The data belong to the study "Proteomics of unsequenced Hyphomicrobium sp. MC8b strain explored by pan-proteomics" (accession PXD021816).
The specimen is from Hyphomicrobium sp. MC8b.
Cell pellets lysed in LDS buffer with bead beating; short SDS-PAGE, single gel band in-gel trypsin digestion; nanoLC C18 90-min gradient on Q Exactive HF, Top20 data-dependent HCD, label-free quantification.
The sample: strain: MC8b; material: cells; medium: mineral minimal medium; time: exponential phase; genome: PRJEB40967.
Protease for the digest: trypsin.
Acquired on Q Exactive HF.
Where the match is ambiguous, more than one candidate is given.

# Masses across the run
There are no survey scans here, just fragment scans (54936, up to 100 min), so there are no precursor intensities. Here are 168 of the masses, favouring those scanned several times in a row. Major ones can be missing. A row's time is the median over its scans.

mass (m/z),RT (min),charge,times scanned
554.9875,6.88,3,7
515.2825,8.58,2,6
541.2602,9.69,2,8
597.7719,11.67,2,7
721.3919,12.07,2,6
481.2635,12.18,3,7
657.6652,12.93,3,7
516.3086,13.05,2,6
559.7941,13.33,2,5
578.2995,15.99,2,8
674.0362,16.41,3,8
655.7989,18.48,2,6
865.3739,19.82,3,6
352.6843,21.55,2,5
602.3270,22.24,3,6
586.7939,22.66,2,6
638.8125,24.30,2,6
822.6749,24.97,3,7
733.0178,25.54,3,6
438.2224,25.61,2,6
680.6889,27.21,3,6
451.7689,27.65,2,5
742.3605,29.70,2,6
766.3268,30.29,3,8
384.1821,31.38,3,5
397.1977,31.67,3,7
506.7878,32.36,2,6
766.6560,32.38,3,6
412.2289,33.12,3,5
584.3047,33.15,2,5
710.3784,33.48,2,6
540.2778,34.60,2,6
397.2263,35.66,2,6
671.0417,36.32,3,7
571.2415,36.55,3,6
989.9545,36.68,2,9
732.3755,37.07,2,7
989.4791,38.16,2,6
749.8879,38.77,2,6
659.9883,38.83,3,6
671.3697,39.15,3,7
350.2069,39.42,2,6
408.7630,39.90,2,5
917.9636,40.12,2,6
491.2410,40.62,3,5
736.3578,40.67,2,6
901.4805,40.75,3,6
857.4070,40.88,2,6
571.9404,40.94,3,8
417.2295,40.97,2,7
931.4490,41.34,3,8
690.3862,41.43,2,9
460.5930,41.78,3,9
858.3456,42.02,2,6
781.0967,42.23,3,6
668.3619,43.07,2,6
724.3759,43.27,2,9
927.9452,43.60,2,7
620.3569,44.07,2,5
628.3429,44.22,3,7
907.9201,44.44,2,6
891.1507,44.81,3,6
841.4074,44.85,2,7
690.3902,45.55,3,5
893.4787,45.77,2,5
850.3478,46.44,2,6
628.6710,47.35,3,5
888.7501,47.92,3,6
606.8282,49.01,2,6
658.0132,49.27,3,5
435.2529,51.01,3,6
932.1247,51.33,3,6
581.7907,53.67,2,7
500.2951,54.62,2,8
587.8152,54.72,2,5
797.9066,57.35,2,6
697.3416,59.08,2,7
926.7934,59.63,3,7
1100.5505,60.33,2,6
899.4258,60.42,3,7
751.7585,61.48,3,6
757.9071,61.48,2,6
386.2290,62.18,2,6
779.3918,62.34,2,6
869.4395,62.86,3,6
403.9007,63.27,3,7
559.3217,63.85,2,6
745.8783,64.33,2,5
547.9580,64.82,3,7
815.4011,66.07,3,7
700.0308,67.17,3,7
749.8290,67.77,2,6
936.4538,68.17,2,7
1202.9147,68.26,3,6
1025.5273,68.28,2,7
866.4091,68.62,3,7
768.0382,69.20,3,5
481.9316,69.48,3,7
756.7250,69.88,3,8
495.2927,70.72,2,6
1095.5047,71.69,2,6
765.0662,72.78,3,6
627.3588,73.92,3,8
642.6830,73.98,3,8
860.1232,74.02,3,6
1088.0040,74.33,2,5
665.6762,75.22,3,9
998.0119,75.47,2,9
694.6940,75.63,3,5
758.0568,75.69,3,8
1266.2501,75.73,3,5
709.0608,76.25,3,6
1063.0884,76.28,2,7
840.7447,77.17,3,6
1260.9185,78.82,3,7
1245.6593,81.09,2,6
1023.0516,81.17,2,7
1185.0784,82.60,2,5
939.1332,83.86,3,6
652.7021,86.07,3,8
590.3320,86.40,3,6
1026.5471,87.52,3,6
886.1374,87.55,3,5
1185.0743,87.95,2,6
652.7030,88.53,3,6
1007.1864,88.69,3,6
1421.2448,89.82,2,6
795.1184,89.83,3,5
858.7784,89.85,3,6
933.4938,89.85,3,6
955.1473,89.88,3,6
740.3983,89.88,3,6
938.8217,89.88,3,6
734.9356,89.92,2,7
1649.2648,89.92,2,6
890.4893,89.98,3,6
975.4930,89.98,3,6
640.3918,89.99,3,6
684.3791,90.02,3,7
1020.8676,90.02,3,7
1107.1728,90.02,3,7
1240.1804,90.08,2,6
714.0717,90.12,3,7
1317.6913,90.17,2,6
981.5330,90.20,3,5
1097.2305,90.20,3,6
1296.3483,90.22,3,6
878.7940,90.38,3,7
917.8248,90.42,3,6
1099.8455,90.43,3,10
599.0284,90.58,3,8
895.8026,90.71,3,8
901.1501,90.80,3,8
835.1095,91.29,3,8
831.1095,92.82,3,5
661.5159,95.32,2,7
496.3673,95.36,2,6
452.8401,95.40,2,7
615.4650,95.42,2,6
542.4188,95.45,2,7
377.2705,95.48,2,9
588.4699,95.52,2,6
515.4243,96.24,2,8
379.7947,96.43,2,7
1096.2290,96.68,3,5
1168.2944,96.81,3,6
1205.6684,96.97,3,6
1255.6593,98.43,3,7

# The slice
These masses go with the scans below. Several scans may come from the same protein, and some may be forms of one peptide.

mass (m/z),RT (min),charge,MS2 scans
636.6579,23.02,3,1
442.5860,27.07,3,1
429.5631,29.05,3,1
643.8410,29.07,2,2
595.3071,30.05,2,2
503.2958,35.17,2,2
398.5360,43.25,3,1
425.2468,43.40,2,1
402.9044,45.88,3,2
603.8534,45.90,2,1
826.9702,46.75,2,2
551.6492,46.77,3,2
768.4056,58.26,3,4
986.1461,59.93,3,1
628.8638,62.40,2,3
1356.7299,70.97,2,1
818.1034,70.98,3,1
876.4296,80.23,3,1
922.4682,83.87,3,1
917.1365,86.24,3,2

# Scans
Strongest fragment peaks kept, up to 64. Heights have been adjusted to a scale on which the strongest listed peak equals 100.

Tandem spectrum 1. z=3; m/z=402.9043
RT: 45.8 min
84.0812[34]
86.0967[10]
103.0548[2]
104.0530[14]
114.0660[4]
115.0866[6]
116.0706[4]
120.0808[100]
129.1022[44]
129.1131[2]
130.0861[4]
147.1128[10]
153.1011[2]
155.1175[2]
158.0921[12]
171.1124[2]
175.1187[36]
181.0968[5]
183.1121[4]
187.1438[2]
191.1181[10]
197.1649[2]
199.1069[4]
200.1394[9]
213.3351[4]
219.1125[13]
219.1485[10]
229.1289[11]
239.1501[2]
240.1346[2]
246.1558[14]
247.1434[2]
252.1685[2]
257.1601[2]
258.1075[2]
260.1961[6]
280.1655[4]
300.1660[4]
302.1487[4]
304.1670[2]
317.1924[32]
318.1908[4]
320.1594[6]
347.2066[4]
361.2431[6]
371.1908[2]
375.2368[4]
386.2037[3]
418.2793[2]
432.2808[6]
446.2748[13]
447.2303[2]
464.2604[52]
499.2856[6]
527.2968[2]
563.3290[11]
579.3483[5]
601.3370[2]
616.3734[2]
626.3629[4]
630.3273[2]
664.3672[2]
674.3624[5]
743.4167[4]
ID: AKFVPTVFAAR, 98%
Source protein: Small ribosomal subunit protein uS4 (rpsD, A0A1I7N388, Hyphomicrobium facile)
Ion assignments: [(175.12, "y1+"), (246.16, "y2+"), (317.19, "y3+"), (464.26, "y4+"), (563.33, "y5+"), (200.14, "b2+"), (347.21, "b3+"), (446.27, "b4+"), (158.09, "y1-NH3+"), (229.13, "y2-NH3+"), (300.17, "y3-NH3+"), (447.23, "y4-NH3+"), (743.42, "y7-H2O+"), (183.11, "b2-NH3+"), (626.36, "b6-H2O+"), (418.28, "a4+"), (171.11, "internal PT-CO"), (181.10, "internal PT-H2O"), (191.12, "internal FA-CO"), (199.11, "internal PT"), (219.11, "internal FA"), (219.15, "internal FV-CO"), (247.14, "internal FV"), (375.24, "internal KFV"), (84.08, "imm. K-NH3"), (120.08, "imm. F"), (129.11, "imm. R")]
Likely co-fragmented peptide: KQELMFATLK [z=3] - y1+ 147.11, b2+ 257.16, y2+ 260.20, y3+ 361.24, b3+ 386.20, y4+ 432.28, b4+ 499.29, y5+ 579.35, b5+ 630.33

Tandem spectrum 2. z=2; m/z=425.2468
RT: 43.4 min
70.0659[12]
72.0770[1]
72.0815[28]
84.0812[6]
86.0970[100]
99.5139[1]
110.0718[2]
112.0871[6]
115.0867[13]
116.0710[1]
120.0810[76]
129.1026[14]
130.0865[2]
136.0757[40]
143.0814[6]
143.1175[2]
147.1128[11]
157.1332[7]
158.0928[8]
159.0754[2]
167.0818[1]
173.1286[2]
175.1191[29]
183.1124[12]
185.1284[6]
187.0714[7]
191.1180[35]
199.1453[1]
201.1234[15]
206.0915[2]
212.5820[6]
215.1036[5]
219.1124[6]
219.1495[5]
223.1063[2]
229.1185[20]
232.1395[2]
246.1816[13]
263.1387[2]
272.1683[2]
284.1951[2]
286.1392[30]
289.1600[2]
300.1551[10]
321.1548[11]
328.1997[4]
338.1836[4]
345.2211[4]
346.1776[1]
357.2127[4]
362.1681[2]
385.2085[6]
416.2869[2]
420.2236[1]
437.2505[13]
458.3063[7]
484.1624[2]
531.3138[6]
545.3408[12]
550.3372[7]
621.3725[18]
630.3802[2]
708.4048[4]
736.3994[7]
ID: LDALVYR, 99%
Source protein: Small ribosomal subunit protein uS4 (rpsD, A0A1I7N388, Hyphomicrobium facile)
Ion assignments: [(175.12, "y1+"), (338.18, "y2+"), (437.25, "y3+"), (550.34, "y4+"), (621.37, "y5+"), (736.40, "y6+"), (229.12, "b2+"), (300.16, "b3+"), (158.09, "y1-NH3+"), (321.15, "y2-NH3+"), (420.22, "y3-NH3+"), (201.12, "a2+"), (157.13, "internal AL-CO"), (159.08, "internal DA-CO"), (185.13, "internal AL"), (187.07, "internal DA"), (263.14, "internal VY"), (284.20, "internal ALV"), (72.08, "imm. V"), (86.10, "imm. L/I"), (112.09, "imm. R-NH3"), (136.08, "imm. Y")]

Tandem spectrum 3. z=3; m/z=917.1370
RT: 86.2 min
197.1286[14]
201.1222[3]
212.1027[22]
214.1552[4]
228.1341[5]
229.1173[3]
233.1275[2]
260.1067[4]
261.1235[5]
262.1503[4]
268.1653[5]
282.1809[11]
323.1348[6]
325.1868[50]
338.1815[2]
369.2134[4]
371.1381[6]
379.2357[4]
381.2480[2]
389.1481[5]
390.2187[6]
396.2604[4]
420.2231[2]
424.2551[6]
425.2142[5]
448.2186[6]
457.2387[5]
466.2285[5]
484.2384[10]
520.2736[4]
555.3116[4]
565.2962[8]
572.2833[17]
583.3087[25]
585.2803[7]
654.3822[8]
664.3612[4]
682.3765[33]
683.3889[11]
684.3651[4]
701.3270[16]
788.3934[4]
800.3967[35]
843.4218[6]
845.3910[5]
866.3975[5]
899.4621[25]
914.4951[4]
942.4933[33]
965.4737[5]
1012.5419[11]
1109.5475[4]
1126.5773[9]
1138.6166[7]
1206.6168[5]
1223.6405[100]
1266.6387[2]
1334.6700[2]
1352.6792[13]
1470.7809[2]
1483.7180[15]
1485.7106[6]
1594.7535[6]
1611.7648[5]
ID: VPALSDVPYPVQMEPNLVVEFYSR, 99%
Source protein: Small ribosomal subunit protein uS4 (rpsD, A0A1I7N388, Hyphomicrobium facile)
Ion assignments: [(262.15, "y2+"), (425.21, "y3+"), (572.28, "y4+"), (701.33, "y5+"), (800.40, "y6+"), (899.46, "y7+"), (1012.54, "y8+"), (1126.58, "y9+"), (1223.64, "y10+"), (1352.68, "y11+"), (1483.72, "y12+"), (1611.76, "y13+"), (197.13, "b2+"), (268.17, "b3+"), (381.25, "b4+"), (583.31, "b6+"), (682.38, "b7+"), (942.49, "b9+"), (1138.62, "b11+"), (1206.62, "y10-NH3+"), (1334.67, "y11-H2O+"), (1594.75, "y13-NH3+"), (565.30, "b6-H2O+"), (664.36, "b7-H2O+"), (555.31, "a6+"), (654.38, "a7+"), (914.50, "a9+"), (201.12, "internal LS"), (212.10, "internal PN"), (228.13, "internal VQ"), (229.12, "internal VE"), (233.13, "internal PY-CO"), (260.11, "internal QM"), (261.12, "internal PY"), (282.18, "internal PAL"), (325.19, "internal PVQ"), (369.21, "internal PALS"), (371.14, "internal QME-H2O"), (389.15, "internal QME"), (424.26, "internal PNLV"), (484.24, "internal PALSD")]

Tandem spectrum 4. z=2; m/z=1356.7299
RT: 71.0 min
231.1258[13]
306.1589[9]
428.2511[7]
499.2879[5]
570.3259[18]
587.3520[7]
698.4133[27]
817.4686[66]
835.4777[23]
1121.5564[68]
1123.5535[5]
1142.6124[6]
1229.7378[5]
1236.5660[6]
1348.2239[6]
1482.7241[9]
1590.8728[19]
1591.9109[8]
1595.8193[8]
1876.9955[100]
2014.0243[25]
ID: KALDAAKHPALLM(+15.99)VDGVSSVGSLEMR at M+1, 90%
Ion assignments: [(306.16, "y2+"), (1121.56, "y11+"), (2014.02, "y19+"), (1142.61, "y22++"), (428.25, "b4+"), (499.29, "b5+"), (570.33, "b6+"), (698.41, "b7+"), (835.48, "b8+"), (1229.74, "b12+"), (1590.87, "b15+"), (817.47, "b8-H2O+")]

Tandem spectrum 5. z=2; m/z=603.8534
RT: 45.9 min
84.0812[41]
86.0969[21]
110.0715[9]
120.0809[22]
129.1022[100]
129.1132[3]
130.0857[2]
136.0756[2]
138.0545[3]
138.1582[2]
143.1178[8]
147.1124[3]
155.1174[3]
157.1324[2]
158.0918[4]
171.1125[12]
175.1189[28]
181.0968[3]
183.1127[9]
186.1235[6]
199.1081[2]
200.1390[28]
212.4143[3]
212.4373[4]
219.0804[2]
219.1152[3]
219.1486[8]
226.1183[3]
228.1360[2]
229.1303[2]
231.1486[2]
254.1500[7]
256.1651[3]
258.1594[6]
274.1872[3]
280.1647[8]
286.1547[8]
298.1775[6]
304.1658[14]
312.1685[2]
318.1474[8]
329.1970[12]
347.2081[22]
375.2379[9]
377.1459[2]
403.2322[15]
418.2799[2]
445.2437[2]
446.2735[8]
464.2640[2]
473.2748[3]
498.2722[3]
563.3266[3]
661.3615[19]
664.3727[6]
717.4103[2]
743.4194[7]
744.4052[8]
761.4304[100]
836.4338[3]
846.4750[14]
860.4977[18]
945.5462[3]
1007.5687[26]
Same neutral mass as scan 1, at another charge and at about the same time. Recurring here: that scan's b2+, b3+, b4+, y1+, y4+ and y5+.
ID: AKFVPTVFAAR, 99%
Source protein: Small ribosomal subunit protein uS4 (rpsD, A0A1I7N388, Hyphomicrobium facile)
Ion assignments: [(175.12, "y1+"), (464.26, "y4+"), (563.33, "y5+"), (664.37, "y6+"), (761.43, "y7+"), (860.50, "y8+"), (1007.57, "y9+"), (200.14, "b2+"), (347.21, "b3+"), (446.27, "b4+"), (158.09, "y1-NH3+"), (229.13, "y2-NH3+"), (743.42, "y7-H2O+"), (744.41, "y7-NH3+"), (183.11, "b2-NH3+"), (329.20, "b3-H2O+"), (418.28, "a4+"), (171.11, "internal PT-CO"), (181.10, "internal PT-H2O"), (199.11, "internal PT"), (280.16, "internal VPT-H2O"), (298.18, "internal VPT"), (375.24, "internal KFV"), (445.24, "internal FVPT"), (84.08, "imm. K-NH3"), (120.08, "imm. F"), (129.11, "imm. R")]

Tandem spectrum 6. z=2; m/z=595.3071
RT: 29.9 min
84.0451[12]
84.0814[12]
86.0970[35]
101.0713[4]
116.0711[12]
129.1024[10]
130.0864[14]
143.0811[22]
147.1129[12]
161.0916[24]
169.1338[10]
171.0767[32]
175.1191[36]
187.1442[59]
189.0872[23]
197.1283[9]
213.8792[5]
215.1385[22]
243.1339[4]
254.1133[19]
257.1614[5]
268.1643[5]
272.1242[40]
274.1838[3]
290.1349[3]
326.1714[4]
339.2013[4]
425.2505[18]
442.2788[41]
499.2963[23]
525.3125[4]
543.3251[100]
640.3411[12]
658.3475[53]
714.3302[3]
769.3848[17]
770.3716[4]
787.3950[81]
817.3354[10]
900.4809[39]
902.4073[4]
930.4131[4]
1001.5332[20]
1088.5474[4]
ID: TSTLEDTPAVR, 99%
Source protein: Large ribosomal subunit protein uL30 (rpmD, N0BCD3, Hyphomicrobium denitrificans)
Ion assignments: [(175.12, "y1+"), (274.18, "y2+"), (442.28, "y4+"), (543.33, "y5+"), (658.35, "y6+"), (787.40, "y7+"), (900.48, "y8+"), (1001.53, "y9+"), (1088.55, "y10+"), (189.09, "b2+"), (290.13, "b3+"), (257.16, "y2-NH3+"), (425.25, "y4-NH3+"), (525.31, "y5-H2O+"), (640.34, "y6-H2O+"), (769.38, "y7-H2O+"), (770.37, "y7-NH3+"), (171.08, "b2-H2O+"), (272.12, "b3-H2O+"), (161.09, "a2+"), (187.14, "internal TL-CO"), (197.13, "internal TL-H2O"), (215.14, "internal TL"), (243.13, "internal LE"), (268.16, "internal PAV"), (84.05, "imm. E-H2O"), (86.10, "imm. L/I")]

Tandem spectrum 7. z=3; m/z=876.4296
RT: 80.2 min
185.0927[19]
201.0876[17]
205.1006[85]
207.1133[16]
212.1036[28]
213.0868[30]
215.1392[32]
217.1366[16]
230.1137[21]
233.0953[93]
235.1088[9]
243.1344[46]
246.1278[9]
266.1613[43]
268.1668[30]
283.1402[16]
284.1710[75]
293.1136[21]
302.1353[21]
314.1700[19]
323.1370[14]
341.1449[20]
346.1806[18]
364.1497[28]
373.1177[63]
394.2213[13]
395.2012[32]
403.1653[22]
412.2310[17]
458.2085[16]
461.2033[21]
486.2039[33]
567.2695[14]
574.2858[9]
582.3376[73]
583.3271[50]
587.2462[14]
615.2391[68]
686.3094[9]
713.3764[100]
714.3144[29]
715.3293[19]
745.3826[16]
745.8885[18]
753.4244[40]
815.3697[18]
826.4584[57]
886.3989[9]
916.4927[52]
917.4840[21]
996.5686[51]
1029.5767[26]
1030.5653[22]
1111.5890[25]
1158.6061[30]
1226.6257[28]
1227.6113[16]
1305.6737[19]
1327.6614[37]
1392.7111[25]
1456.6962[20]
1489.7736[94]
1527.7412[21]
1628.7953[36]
ID: ATLPDC(+57.02)LEVTAETDDGIIMGLQHK, 50% or ATLPDC(+57.02)LEVTAETDDGLIMGLQHK, 50%
The I/L forms fit the peaks equally well.
Source protein: Anthranilate synthase, component II (SAMN04488557_3913, A0A1I7NW47, Hyphomicrobium facile)
Ion assignments under the best match: [(284.17, "y2+"), (412.23, "y3+"), (582.34, "y5+"), (713.38, "y6+"), (826.46, "y7+"), (996.57, "y9+"), (1111.59, "y10+"), (1226.63, "y11+"), (1327.66, "y12+"), (1456.70, "y13+"), (1527.74, "y14+"), (1628.80, "y15+"), (266.16, "y2-H2O+"), (394.22, "y3-H2O+"), (395.20, "y3-NH3+"), (268.17, "b3-H2O+"), (302.14, "internal TAE"), (373.12, "internal PDC(+57.02)"), (403.17, "internal C(+57.02)LE"), (486.20, "internal LPDC(+57.02)"), (615.24, "internal PDC(+57.02)LE"), (714.31, "internal PDC(+57.02)LEV")]

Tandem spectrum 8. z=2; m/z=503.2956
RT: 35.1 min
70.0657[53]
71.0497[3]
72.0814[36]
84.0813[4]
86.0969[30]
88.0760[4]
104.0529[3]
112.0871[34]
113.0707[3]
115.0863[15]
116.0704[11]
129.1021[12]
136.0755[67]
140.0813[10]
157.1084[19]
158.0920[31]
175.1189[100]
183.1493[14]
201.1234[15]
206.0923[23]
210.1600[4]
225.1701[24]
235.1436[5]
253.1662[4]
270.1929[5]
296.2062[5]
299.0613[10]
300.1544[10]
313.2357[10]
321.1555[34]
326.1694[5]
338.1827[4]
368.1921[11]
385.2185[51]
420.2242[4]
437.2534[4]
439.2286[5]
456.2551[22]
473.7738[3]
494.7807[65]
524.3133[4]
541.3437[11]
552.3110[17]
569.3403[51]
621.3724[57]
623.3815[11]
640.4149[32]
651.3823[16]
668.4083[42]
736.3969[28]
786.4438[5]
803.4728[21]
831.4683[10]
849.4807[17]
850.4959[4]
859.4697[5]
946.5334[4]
Against scan 2, the neutral mass is about 156.10 Da heavier. Shared peaks include scan 2's y1+, y2+, y3+, y5+ and y6+. Shifted by that mass: scan 2's b2+ to 385.22 (b3+ here), b3+ to 456.26 (b4+ here).
ID: RLDALVYR, 99%
Source protein: Small ribosomal subunit protein uS4 (rpsD, A0A1I7N388, Hyphomicrobium facile)
Ion assignments: [(175.12, "y1+"), (338.18, "y2+"), (437.25, "y3+"), (621.37, "y5+"), (736.40, "y6+"), (849.48, "y7+"), (270.19, "b2+"), (385.22, "b3+"), (456.26, "b4+"), (569.34, "b5+"), (668.41, "b6+"), (831.47, "b7+"), (157.11, "y1-H2O+"), (158.09, "y1-NH3+"), (321.16, "y2-NH3+"), (420.22, "y3-NH3+"), (253.17, "b2-NH3+"), (368.19, "b3-NH3+"), (439.23, "b4-NH3+"), (552.31, "b5-NH3+"), (651.38, "b6-NH3+"), (541.34, "a5+"), (640.41, "a6+"), (803.47, "a7+"), (494.78, "p-NH3++"), (300.15, "internal LDA"), (72.08, "imm. V"), (86.10, "imm. L/I"), (112.09, "imm. R-NH3"), (136.08, "imm. Y")]

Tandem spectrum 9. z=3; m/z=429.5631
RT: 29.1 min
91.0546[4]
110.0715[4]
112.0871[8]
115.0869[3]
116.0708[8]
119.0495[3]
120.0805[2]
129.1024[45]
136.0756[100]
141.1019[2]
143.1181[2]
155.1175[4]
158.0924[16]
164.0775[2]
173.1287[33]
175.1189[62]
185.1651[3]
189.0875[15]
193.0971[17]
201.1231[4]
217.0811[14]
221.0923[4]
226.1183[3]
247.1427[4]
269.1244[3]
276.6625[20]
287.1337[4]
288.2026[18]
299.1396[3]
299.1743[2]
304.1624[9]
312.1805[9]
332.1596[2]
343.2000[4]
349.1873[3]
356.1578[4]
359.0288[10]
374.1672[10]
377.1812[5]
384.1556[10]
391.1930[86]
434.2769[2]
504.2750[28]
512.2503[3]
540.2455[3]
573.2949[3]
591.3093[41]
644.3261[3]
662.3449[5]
ID: LKGYYASISER, 98%
Source protein: Small ribosomal subunit protein uS4 (rpsD, A0A1I7N388, Hyphomicrobium facile)
Ion assignments: [(175.12, "y1+"), (304.16, "y2+"), (391.19, "y3+"), (504.28, "y4+"), (591.31, "y5+"), (662.34, "y6+"), (158.09, "y1-NH3+"), (287.13, "y2-NH3+"), (374.17, "y3-NH3+"), (573.29, "y5-H2O+"), (141.10, "b3-H2O++"), (173.13, "internal SI-CO"), (189.09, "internal SE-CO"), (193.10, "internal GY-CO"), (201.12, "internal SI"), (217.08, "internal SE"), (221.09, "internal GY"), (349.19, "internal KGY"), (384.16, "internal GYY"), (512.25, "internal KGYY"), (112.09, "imm. R-NH3"), (136.08, "imm. Y")]

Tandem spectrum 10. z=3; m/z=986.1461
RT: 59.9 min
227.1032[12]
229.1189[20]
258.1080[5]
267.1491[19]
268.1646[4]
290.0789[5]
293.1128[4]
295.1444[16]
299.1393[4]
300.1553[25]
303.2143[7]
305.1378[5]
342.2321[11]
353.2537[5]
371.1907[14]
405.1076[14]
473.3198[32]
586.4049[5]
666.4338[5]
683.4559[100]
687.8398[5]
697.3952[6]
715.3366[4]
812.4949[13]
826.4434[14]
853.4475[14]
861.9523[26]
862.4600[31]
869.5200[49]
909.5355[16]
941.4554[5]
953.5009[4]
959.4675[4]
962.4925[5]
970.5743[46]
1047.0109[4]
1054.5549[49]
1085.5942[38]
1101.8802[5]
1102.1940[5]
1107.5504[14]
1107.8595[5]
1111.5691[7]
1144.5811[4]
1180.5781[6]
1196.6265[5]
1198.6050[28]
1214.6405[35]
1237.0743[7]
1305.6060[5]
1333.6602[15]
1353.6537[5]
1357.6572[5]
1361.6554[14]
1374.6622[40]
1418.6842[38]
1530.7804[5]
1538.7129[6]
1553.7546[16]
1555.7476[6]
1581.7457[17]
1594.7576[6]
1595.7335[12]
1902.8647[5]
ID: IDAAVGRIEDGTYGYC(+57.02)EDTGEPIGLKR at M+1, 99%
Ion assignments: [(303.21, "y2+"), (473.32, "y4+"), (586.40, "y5+"), (683.46, "y6+"), (342.23, "y6++"), (812.49, "y7+"), (869.52, "y8+"), (970.57, "y9+"), (1085.59, "y10+"), (1214.64, "y11+"), (1374.66, "y12+"), (687.84, "y12++"), (1594.76, "y14+"), (229.12, "b2+"), (300.16, "b3+"), (371.19, "b4+"), (1198.61, "b12+"), (1361.66, "b13+"), (1418.68, "b14+"), (1581.75, "b15+"), (666.43, "y6-NH3+"), (1196.63, "y11-H2O+"), (1357.66, "y12-NH3+"), (1180.58, "b12-H2O+"), (1553.75, "a15+"), (227.10, "internal EP"), (258.11, "internal DAA"), (268.16, "internal PIG"), (290.08, "internal C(+57.02)E"), (405.11, "internal C(+57.02)ED")]

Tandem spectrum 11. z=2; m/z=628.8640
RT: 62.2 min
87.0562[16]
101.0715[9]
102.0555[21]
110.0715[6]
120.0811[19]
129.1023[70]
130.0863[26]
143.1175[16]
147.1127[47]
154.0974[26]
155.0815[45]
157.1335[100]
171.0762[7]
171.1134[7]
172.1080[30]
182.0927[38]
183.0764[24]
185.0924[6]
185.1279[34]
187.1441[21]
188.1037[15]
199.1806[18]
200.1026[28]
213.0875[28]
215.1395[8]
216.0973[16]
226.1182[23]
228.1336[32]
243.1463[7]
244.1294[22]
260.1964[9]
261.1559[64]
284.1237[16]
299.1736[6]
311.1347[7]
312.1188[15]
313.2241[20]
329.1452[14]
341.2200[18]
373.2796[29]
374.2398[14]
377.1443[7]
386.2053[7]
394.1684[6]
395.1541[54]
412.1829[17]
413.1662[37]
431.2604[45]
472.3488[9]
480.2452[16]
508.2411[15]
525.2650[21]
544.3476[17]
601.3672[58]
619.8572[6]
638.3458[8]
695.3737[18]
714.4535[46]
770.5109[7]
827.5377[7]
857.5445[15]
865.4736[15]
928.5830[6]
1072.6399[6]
ID: QAETLIGLGLNK, 99%
Source protein: Large ribosomal subunit protein uL30 (rpmD, N0BCD3, Hyphomicrobium denitrificans)
Ion assignments: [(147.11, "y1+"), (261.16, "y2+"), (374.24, "y3+"), (431.26, "y4+"), (544.35, "y5+"), (601.37, "y6+"), (714.45, "y7+"), (827.54, "y8+"), (928.58, "y9+"), (200.10, "b2+"), (329.15, "b3+"), (129.10, "y1-H2O+"), (130.09, "y1-NH3+"), (243.15, "y2-H2O+"), (244.13, "y2-NH3+"), (182.09, "b2-H2O+"), (183.08, "b2-NH3+"), (311.13, "b3-H2O+"), (312.12, "b3-NH3+"), (412.18, "b4-H2O+"), (413.17, "b4-NH3+"), (525.27, "b5-H2O+"), (638.35, "b6-H2O+"), (695.37, "b7-H2O+"), (865.47, "b9-H2O+"), (101.07, "a1+"), (172.11, "a2+"), (619.86, "p-H2O++"), (143.12, "internal IG-CO"), (171.11, "internal IG"), (187.14, "internal TL-CO"), (215.14, "internal TL"), (228.13, "internal LN"), (341.22, "internal IGLG"), (87.06, "imm. N"), (102.06, "imm. E")]

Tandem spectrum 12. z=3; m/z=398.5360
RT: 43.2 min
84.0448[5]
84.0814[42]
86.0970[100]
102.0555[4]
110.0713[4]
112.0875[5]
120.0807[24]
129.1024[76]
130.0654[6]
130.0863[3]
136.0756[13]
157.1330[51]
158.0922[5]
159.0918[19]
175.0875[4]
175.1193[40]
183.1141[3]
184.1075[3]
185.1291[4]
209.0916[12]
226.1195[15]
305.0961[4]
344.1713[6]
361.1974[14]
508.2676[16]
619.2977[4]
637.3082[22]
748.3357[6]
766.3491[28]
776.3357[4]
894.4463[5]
ID: ALDKEEFWR, 99%
Ion assignments: [(175.12, "y1+"), (361.20, "y2+"), (508.27, "y3+"), (637.31, "y4+"), (766.35, "y5+"), (894.45, "y6+"), (185.13, "b2+"), (158.09, "y1-NH3+"), (344.17, "y2-NH3+"), (619.30, "y4-H2O+"), (748.34, "y5-H2O+"), (157.13, "a2+"), (84.04, "imm. E-H2O"), (84.08, "imm. K-NH3"), (86.10, "imm. L/I"), (102.06, "imm. E"), (112.09, "imm. R-NH3"), (120.08, "imm. F"), (159.09, "imm. W")]

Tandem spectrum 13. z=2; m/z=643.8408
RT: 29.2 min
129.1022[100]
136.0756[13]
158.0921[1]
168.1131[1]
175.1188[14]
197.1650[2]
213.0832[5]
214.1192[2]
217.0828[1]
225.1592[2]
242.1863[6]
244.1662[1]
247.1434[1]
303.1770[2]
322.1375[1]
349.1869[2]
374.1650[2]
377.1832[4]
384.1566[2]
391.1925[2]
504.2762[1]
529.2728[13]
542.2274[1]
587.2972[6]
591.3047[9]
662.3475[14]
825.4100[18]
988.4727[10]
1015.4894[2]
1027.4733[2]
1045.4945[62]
The same neutral mass as scan 9, at another charge and at about the same time. Recurring here: that scan's y1+, y3+, y4+, y5+ and y6+.
ID: LKGYYASISER, 99%
Source protein: Small ribosomal subunit protein uS4 (rpsD, A0A1I7N388, Hyphomicrobium facile)
Ion assignments: [(175.12, "y1+"), (391.19, "y3+"), (504.28, "y4+"), (591.30, "y5+"), (662.35, "y6+"), (825.41, "y7+"), (988.47, "y8+"), (1045.49, "y9+"), (587.30, "y10++"), (242.19, "b2+"), (158.09, "y1-NH3+"), (374.17, "y3-NH3+"), (225.16, "b2-NH3+"), (217.08, "internal SE"), (322.14, "internal YAS"), (349.19, "internal KGY"), (384.16, "internal GYY"), (136.08, "imm. Y")]

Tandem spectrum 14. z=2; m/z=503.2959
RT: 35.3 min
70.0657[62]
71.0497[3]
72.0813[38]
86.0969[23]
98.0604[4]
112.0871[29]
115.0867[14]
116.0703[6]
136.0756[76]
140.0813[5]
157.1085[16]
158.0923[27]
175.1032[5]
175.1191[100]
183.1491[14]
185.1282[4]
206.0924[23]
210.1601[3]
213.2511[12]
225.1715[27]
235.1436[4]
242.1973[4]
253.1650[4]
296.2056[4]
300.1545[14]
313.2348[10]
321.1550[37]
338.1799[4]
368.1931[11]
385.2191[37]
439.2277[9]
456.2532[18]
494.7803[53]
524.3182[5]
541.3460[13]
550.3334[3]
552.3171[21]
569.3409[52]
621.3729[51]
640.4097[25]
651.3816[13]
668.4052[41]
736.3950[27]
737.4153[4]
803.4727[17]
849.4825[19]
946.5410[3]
Same precursor as scan 8 and at about the same time. Recurring here: scan 8's b4+, b5+, b6+, y1+, y2+, y5+, y6+ and y7+.
ID: RLDALVYR, 99%
Source protein: Small ribosomal subunit protein uS4 (rpsD, A0A1I7N388, Hyphomicrobium facile)
Ion assignments: [(175.12, "y1+"), (338.18, "y2+"), (550.33, "y4+"), (621.37, "y5+"), (736.40, "y6+"), (849.48, "y7+"), (385.22, "b3+"), (456.25, "b4+"), (569.34, "b5+"), (668.41, "b6+"), (157.11, "y1-H2O+"), (158.09, "y1-NH3+"), (321.16, "y2-NH3+"), (253.17, "b2-NH3+"), (368.19, "b3-NH3+"), (439.23, "b4-NH3+"), (552.32, "b5-NH3+"), (651.38, "b6-NH3+"), (242.20, "a2+"), (541.35, "a5+"), (640.41, "a6+"), (494.78, "p-NH3++"), (185.13, "internal AL"), (300.15, "internal LDA"), (72.08, "imm. V"), (86.10, "imm. L/I"), (112.09, "imm. R-NH3"), (136.08, "imm. Y")]

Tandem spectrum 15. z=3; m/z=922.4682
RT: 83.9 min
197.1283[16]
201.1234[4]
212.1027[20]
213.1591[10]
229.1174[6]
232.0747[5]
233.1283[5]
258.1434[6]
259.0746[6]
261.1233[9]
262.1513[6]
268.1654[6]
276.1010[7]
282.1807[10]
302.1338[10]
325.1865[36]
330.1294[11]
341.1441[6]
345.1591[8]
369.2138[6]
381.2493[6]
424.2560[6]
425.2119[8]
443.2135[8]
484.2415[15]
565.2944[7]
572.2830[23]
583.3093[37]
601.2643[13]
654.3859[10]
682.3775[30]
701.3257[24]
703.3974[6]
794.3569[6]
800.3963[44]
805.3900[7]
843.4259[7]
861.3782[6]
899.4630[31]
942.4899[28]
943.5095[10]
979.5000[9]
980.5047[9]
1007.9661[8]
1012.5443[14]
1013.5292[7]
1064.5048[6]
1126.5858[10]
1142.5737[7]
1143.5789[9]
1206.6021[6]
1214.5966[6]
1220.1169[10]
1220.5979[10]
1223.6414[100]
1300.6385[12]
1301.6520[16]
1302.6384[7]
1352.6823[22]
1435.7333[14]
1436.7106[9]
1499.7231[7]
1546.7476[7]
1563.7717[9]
Compared with scan 3, this peptide measures about 15.99 Da heavier. The peaks in common include scan 3's y4+, y5+, y6+, y7+, y8+, y9+, y10+ and y11+. Moved by the same mass: scan 3's y12+ to 1499.72.
ID: VPALSDVPYPVQM(+15.99)EPNLVVEFYSR, 99%
Source protein: Small ribosomal subunit protein uS4 (rpsD, A0A1I7N388, Hyphomicrobium facile)
Ion assignments: [(262.15, "y2+"), (425.21, "y3+"), (572.28, "y4+"), (701.33, "y5+"), (800.40, "y6+"), (899.46, "y7+"), (1012.54, "y8+"), (1126.59, "y9+"), (1223.64, "y10+"), (1352.68, "y11+"), (1499.72, "y12+"), (197.13, "b2+"), (268.17, "b3+"), (381.25, "b4+"), (583.31, "b6+"), (682.38, "b7+"), (942.49, "b9+"), (1563.77, "y13-CH4SO+"), (805.39, "y13-H2O++"), (565.29, "b6-H2O+"), (654.39, "a7+"), (201.12, "internal LS"), (212.10, "internal PN"), (213.16, "internal LV"), (229.12, "internal VE"), (233.13, "internal PY-CO"), (261.12, "internal PY"), (276.10, "internal QM(+15.99)"), (282.18, "internal PAL"), (302.13, "internal SDV"), (325.19, "internal PVQ"), (341.14, "internal EPN"), (369.21, "internal PALS"), (424.26, "internal PNLV"), (484.24, "internal PALSD"), (601.26, "internal PVQM(+15.99)E")]

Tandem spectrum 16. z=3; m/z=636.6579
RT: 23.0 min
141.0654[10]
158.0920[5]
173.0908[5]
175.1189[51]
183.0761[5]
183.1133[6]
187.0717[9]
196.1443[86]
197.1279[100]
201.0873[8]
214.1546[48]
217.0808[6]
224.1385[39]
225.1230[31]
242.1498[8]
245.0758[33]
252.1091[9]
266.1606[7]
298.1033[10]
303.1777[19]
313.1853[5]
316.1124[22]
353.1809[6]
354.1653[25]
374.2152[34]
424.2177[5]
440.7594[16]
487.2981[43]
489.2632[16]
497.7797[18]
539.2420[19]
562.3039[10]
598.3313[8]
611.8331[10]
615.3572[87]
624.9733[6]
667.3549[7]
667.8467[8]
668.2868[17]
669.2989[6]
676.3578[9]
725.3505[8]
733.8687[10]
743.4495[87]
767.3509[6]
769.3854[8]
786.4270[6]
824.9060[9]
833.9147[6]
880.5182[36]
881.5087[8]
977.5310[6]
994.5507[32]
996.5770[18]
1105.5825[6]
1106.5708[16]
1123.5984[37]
ID: QLEADEVENHKQLAQR, 99%
Ion assignments: [(175.12, "y1+"), (303.18, "y2+"), (374.22, "y3+"), (487.30, "y4+"), (615.36, "y5+"), (743.45, "y6+"), (880.52, "y7+"), (440.76, "y7++"), (994.55, "y8+"), (497.78, "y8++"), (1123.60, "y9+"), (562.30, "y9++"), (611.83, "y10++"), (676.36, "y11++"), (733.87, "y12++"), (769.39, "y13++"), (833.91, "y14++"), (242.15, "b2+"), (158.09, "y1-NH3+"), (598.33, "y5-NH3+"), (977.53, "y8-NH3+"), (489.26, "y8-NH3++"), (1105.58, "y9-H2O+"), (1106.57, "y9-NH3+"), (667.35, "y11-H2O++"), (667.85, "y11-NH3++"), (725.35, "y12-NH3++"), (824.91, "y14-H2O++"), (224.14, "b2-H2O+"), (225.12, "b2-NH3+"), (353.18, "b3-H2O+"), (354.17, "b3-NH3+"), (424.22, "b4-H2O+"), (539.24, "b5-H2O+"), (668.29, "b6-H2O+"), (767.35, "b7-H2O+"), (214.15, "a2+"), (173.09, "internal EA-CO"), (183.08, "internal EA-H2O"), (187.07, "internal AD"), (201.09, "internal EA"), (217.08, "internal DE-CO"), (245.08, "internal DE"), (252.11, "internal NH"), (266.16, "internal HK"), (298.10, "internal EAD-H2O"), (313.19, "internal QLA"), (316.11, "internal EAD")]

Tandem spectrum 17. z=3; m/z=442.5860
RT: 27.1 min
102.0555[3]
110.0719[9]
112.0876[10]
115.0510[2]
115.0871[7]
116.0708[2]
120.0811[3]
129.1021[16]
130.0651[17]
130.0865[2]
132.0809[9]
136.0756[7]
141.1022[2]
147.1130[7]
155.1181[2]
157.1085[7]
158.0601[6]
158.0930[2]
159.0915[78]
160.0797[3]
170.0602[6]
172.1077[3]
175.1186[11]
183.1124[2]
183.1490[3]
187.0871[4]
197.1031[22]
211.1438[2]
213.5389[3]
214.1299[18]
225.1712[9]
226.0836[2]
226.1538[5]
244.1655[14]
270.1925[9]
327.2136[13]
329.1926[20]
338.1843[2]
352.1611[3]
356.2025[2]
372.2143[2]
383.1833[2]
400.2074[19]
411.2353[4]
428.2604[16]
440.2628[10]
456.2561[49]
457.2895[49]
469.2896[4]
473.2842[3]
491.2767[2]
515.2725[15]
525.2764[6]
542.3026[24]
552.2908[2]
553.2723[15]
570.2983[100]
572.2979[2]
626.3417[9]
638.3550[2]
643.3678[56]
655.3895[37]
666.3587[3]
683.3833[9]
ID: RLGENIWGRPK, 99%
Source protein: Small ribosomal subunit protein uS4 (rpsD, A0A1I7N388, Hyphomicrobium facile)
Ion assignments: [(147.11, "y1+"), (244.17, "y2+"), (457.29, "y4+"), (643.37, "y5+"), (270.19, "b2+"), (327.21, "b3+"), (456.26, "b4+"), (570.30, "b5+"), (683.38, "b6+"), (129.10, "y1-H2O+"), (130.09, "y1-NH3+"), (226.15, "y2-H2O+"), (440.26, "y4-NH3+"), (626.34, "y5-NH3+"), (552.29, "b5-H2O+"), (553.27, "b5-NH3+"), (666.36, "b6-NH3+"), (428.26, "a4+"), (542.30, "a5+"), (655.39, "a6+"), (214.13, "internal GR"), (400.21, "internal WGR"), (102.06, "imm. E"), (112.09, "imm. R-NH3"), (159.09, "imm. W")]

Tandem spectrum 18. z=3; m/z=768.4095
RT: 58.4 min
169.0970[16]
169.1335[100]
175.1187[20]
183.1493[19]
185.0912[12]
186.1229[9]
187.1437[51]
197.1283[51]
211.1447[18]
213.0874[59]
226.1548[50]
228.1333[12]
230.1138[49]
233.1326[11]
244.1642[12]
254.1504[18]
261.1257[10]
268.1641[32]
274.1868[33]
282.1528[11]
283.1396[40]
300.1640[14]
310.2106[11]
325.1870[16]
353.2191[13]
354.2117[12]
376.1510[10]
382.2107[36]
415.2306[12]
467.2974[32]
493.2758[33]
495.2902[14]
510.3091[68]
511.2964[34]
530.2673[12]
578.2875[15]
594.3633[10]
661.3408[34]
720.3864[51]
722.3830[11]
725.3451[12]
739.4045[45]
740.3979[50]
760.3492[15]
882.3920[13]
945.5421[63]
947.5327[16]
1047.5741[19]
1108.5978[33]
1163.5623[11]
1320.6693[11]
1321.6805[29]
ID: no peptide assigned

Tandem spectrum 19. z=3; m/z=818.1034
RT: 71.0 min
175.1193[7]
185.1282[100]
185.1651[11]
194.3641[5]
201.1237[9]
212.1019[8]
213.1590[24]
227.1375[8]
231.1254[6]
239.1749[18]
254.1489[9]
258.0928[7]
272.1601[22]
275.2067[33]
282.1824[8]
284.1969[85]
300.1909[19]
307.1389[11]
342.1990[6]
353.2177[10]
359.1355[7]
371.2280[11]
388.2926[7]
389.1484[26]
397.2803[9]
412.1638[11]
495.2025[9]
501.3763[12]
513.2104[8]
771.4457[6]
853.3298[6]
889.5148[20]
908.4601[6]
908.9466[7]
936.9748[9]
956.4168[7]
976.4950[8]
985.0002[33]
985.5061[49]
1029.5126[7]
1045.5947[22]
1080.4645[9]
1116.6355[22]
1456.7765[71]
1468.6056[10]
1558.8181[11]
ID: AIVLSPGPC(+57.02)TPNEAGVC(+57.02)LDLIKK, 99%
Source protein: Anthranilate synthase, component II (SAMN04488557_3913, A0A1I7NW47, Hyphomicrobium facile)
Ion assignments: [(275.21, "y2+"), (388.29, "y3+"), (501.38, "y4+"), (889.51, "y7+"), (1045.59, "y9+"), (1116.64, "y10+"), (1456.78, "y13+"), (985.00, "y18++"), (185.13, "b2+"), (284.20, "b3+"), (397.28, "b4+"), (300.19, "y5-NH3++"), (976.50, "y18-NH3++"), (185.17, "internal IV-CO"), (201.12, "internal LS"), (212.10, "internal PN"), (213.16, "internal IV"), (258.09, "internal PC(+57.02)"), (342.20, "internal LDL"), (359.14, "internal PC(+57.02)T"), (389.15, "internal C(+57.02)LD"), (412.16, "internal PGPC(+57.02)"), (513.21, "internal PGPC(+57.02)T"), (985.51, "y18++ 13C")]

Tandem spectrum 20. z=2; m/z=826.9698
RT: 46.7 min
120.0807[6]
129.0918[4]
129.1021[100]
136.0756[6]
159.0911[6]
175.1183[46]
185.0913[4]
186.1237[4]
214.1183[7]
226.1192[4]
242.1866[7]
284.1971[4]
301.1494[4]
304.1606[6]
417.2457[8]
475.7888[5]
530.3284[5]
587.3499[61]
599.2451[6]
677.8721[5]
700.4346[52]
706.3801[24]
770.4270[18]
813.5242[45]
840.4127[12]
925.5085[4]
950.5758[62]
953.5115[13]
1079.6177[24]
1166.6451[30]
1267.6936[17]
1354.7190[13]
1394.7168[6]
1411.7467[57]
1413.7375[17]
ID: LKGSTSEHLIGLLER, 99%
Source protein: Small ribosomal subunit protein uS4 (rpsD, A0A1I7N388, Hyphomicrobium facile)
Ion assignments: [(175.12, "y1+"), (304.16, "y2+"), (417.25, "y3+"), (530.33, "y4+"), (587.35, "y5+"), (700.43, "y6+"), (813.52, "y7+"), (950.58, "y8+"), (475.79, "y8++"), (1079.62, "y9+"), (1166.65, "y10+"), (1267.69, "y11+"), (1354.72, "y12+"), (677.87, "y12++"), (1411.75, "y13+"), (706.38, "y13++"), (770.43, "y14++"), (242.19, "b2+"), (840.41, "b8+"), (953.51, "b9+"), (1394.72, "y13-NH3+"), (925.51, "a9+"), (186.12, "internal KG"), (284.20, "internal LIG")]

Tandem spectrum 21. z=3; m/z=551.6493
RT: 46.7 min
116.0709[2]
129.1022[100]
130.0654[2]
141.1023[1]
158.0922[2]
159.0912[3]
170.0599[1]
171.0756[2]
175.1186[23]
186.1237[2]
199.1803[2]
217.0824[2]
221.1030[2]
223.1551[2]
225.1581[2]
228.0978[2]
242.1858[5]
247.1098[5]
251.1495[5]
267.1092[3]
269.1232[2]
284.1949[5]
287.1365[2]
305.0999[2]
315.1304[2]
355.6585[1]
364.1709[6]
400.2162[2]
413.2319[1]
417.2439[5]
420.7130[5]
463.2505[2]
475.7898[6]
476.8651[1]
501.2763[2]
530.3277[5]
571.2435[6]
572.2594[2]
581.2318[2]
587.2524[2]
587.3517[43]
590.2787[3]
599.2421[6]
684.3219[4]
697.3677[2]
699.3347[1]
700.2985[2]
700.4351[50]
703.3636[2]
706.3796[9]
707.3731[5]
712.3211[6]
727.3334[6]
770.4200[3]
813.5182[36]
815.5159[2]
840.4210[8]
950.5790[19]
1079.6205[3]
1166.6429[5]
The same neutral mass as scan 20, in a different charge state and at about the same time. Shared peaks include scan 20's y6+, y7+, y8+, y8++, y9+, y10+, y13++ and y14++.
ID: LKGSTSEHLIGLLER, 99%
Source protein: Small ribosomal subunit protein uS4 (rpsD, A0A1I7N388, Hyphomicrobium facile)
Ion assignments: [(175.12, "y1+"), (417.24, "y3+"), (530.33, "y4+"), (587.35, "y5+"), (700.44, "y6+"), (813.52, "y7+"), (950.58, "y8+"), (475.79, "y8++"), (1079.62, "y9+"), (1166.64, "y10+"), (706.38, "y13++"), (770.42, "y14++"), (242.19, "b2+"), (703.36, "b7+"), (840.42, "b8+"), (420.71, "b8++"), (158.09, "y1-NH3+"), (287.14, "y2-NH3+"), (400.22, "y3-NH3+"), (697.37, "y13-H2O++"), (225.16, "b2-NH3+"), (141.10, "b3-H2O++"), (186.12, "internal KG"), (217.08, "internal SE"), (223.16, "internal HL-CO"), (251.15, "internal HL"), (267.11, "internal EH"), (284.19, "internal LIG")]

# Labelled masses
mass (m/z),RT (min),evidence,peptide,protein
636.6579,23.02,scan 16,QLEADEVENHKQLAQR,-
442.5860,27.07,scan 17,RLGENIWGRPK,rpsD
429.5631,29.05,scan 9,LKGYYASISER,rpsD
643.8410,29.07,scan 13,LKGYYASISER,rpsD
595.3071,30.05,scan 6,TSTLEDTPAVR,rpmD
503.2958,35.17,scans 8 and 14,RLDALVYR,rpsD
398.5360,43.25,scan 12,ALDKEEFWR,-
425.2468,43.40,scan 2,LDALVYR,rpsD
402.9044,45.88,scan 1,AKFVPTVFAAR,rpsD
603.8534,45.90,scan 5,AKFVPTVFAAR,rpsD
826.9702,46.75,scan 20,LKGSTSEHLIGLLER,rpsD
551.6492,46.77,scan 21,LKGSTSEHLIGLLER,rpsD
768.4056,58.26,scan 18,unknown,-
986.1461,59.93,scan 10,IDAAVGRIEDGTYGYC(+57.02)EDTGEPIGLKR at M+1,-
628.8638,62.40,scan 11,QAETLIGLGLNK,rpmD
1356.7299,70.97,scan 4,KALDAAKHPALLM(+15.99)VDGVSSVGSLEMR at M+1,-
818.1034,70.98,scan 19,AIVLSPGPC(+57.02)TPNEAGVC(+57.02)LDLIKK,"Anthranilate synthase, component II (A0A1I7NW47)"
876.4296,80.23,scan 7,ATLPDC(+57.02)LEVTAETDDGIIMGLQHK (I or L uncertain),"Anthranilate synthase, component II (A0A1I7NW47)"
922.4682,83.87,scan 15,VPALSDVPYPVQM(+15.99)EPNLVVEFYSR,rpsD
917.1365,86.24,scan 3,VPALSDVPYPVQMEPNLVVEFYSR,rpsD

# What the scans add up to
- Scans 1, 2, 3, 5, 8, 9, 13, 14, 15, 17, 20 and 21: 7 peptides of Small ribosomal subunit protein uS4 (rpsD, A0A1I7N388, Hyphomicrobium facile). These scans cover residues 14-24, 58-68, 80-113 and 182-205 of its 205 residues.
- Scans 6 and 11: 2 peptides of Large ribosomal subunit protein uL30 (rpmD, N0BCD3, Hyphomicrobium denitrificans). These scans cover residues 22-33 and 37-47 of its 63 residues.
- Scans 7 and 19: 2 peptides of Anthranilate synthase, component II (SAMN04488557_3913, A0A1I7NW47, Hyphomicrobium facile). These scans cover residues 46-68 and 135-158 of its 198 residues.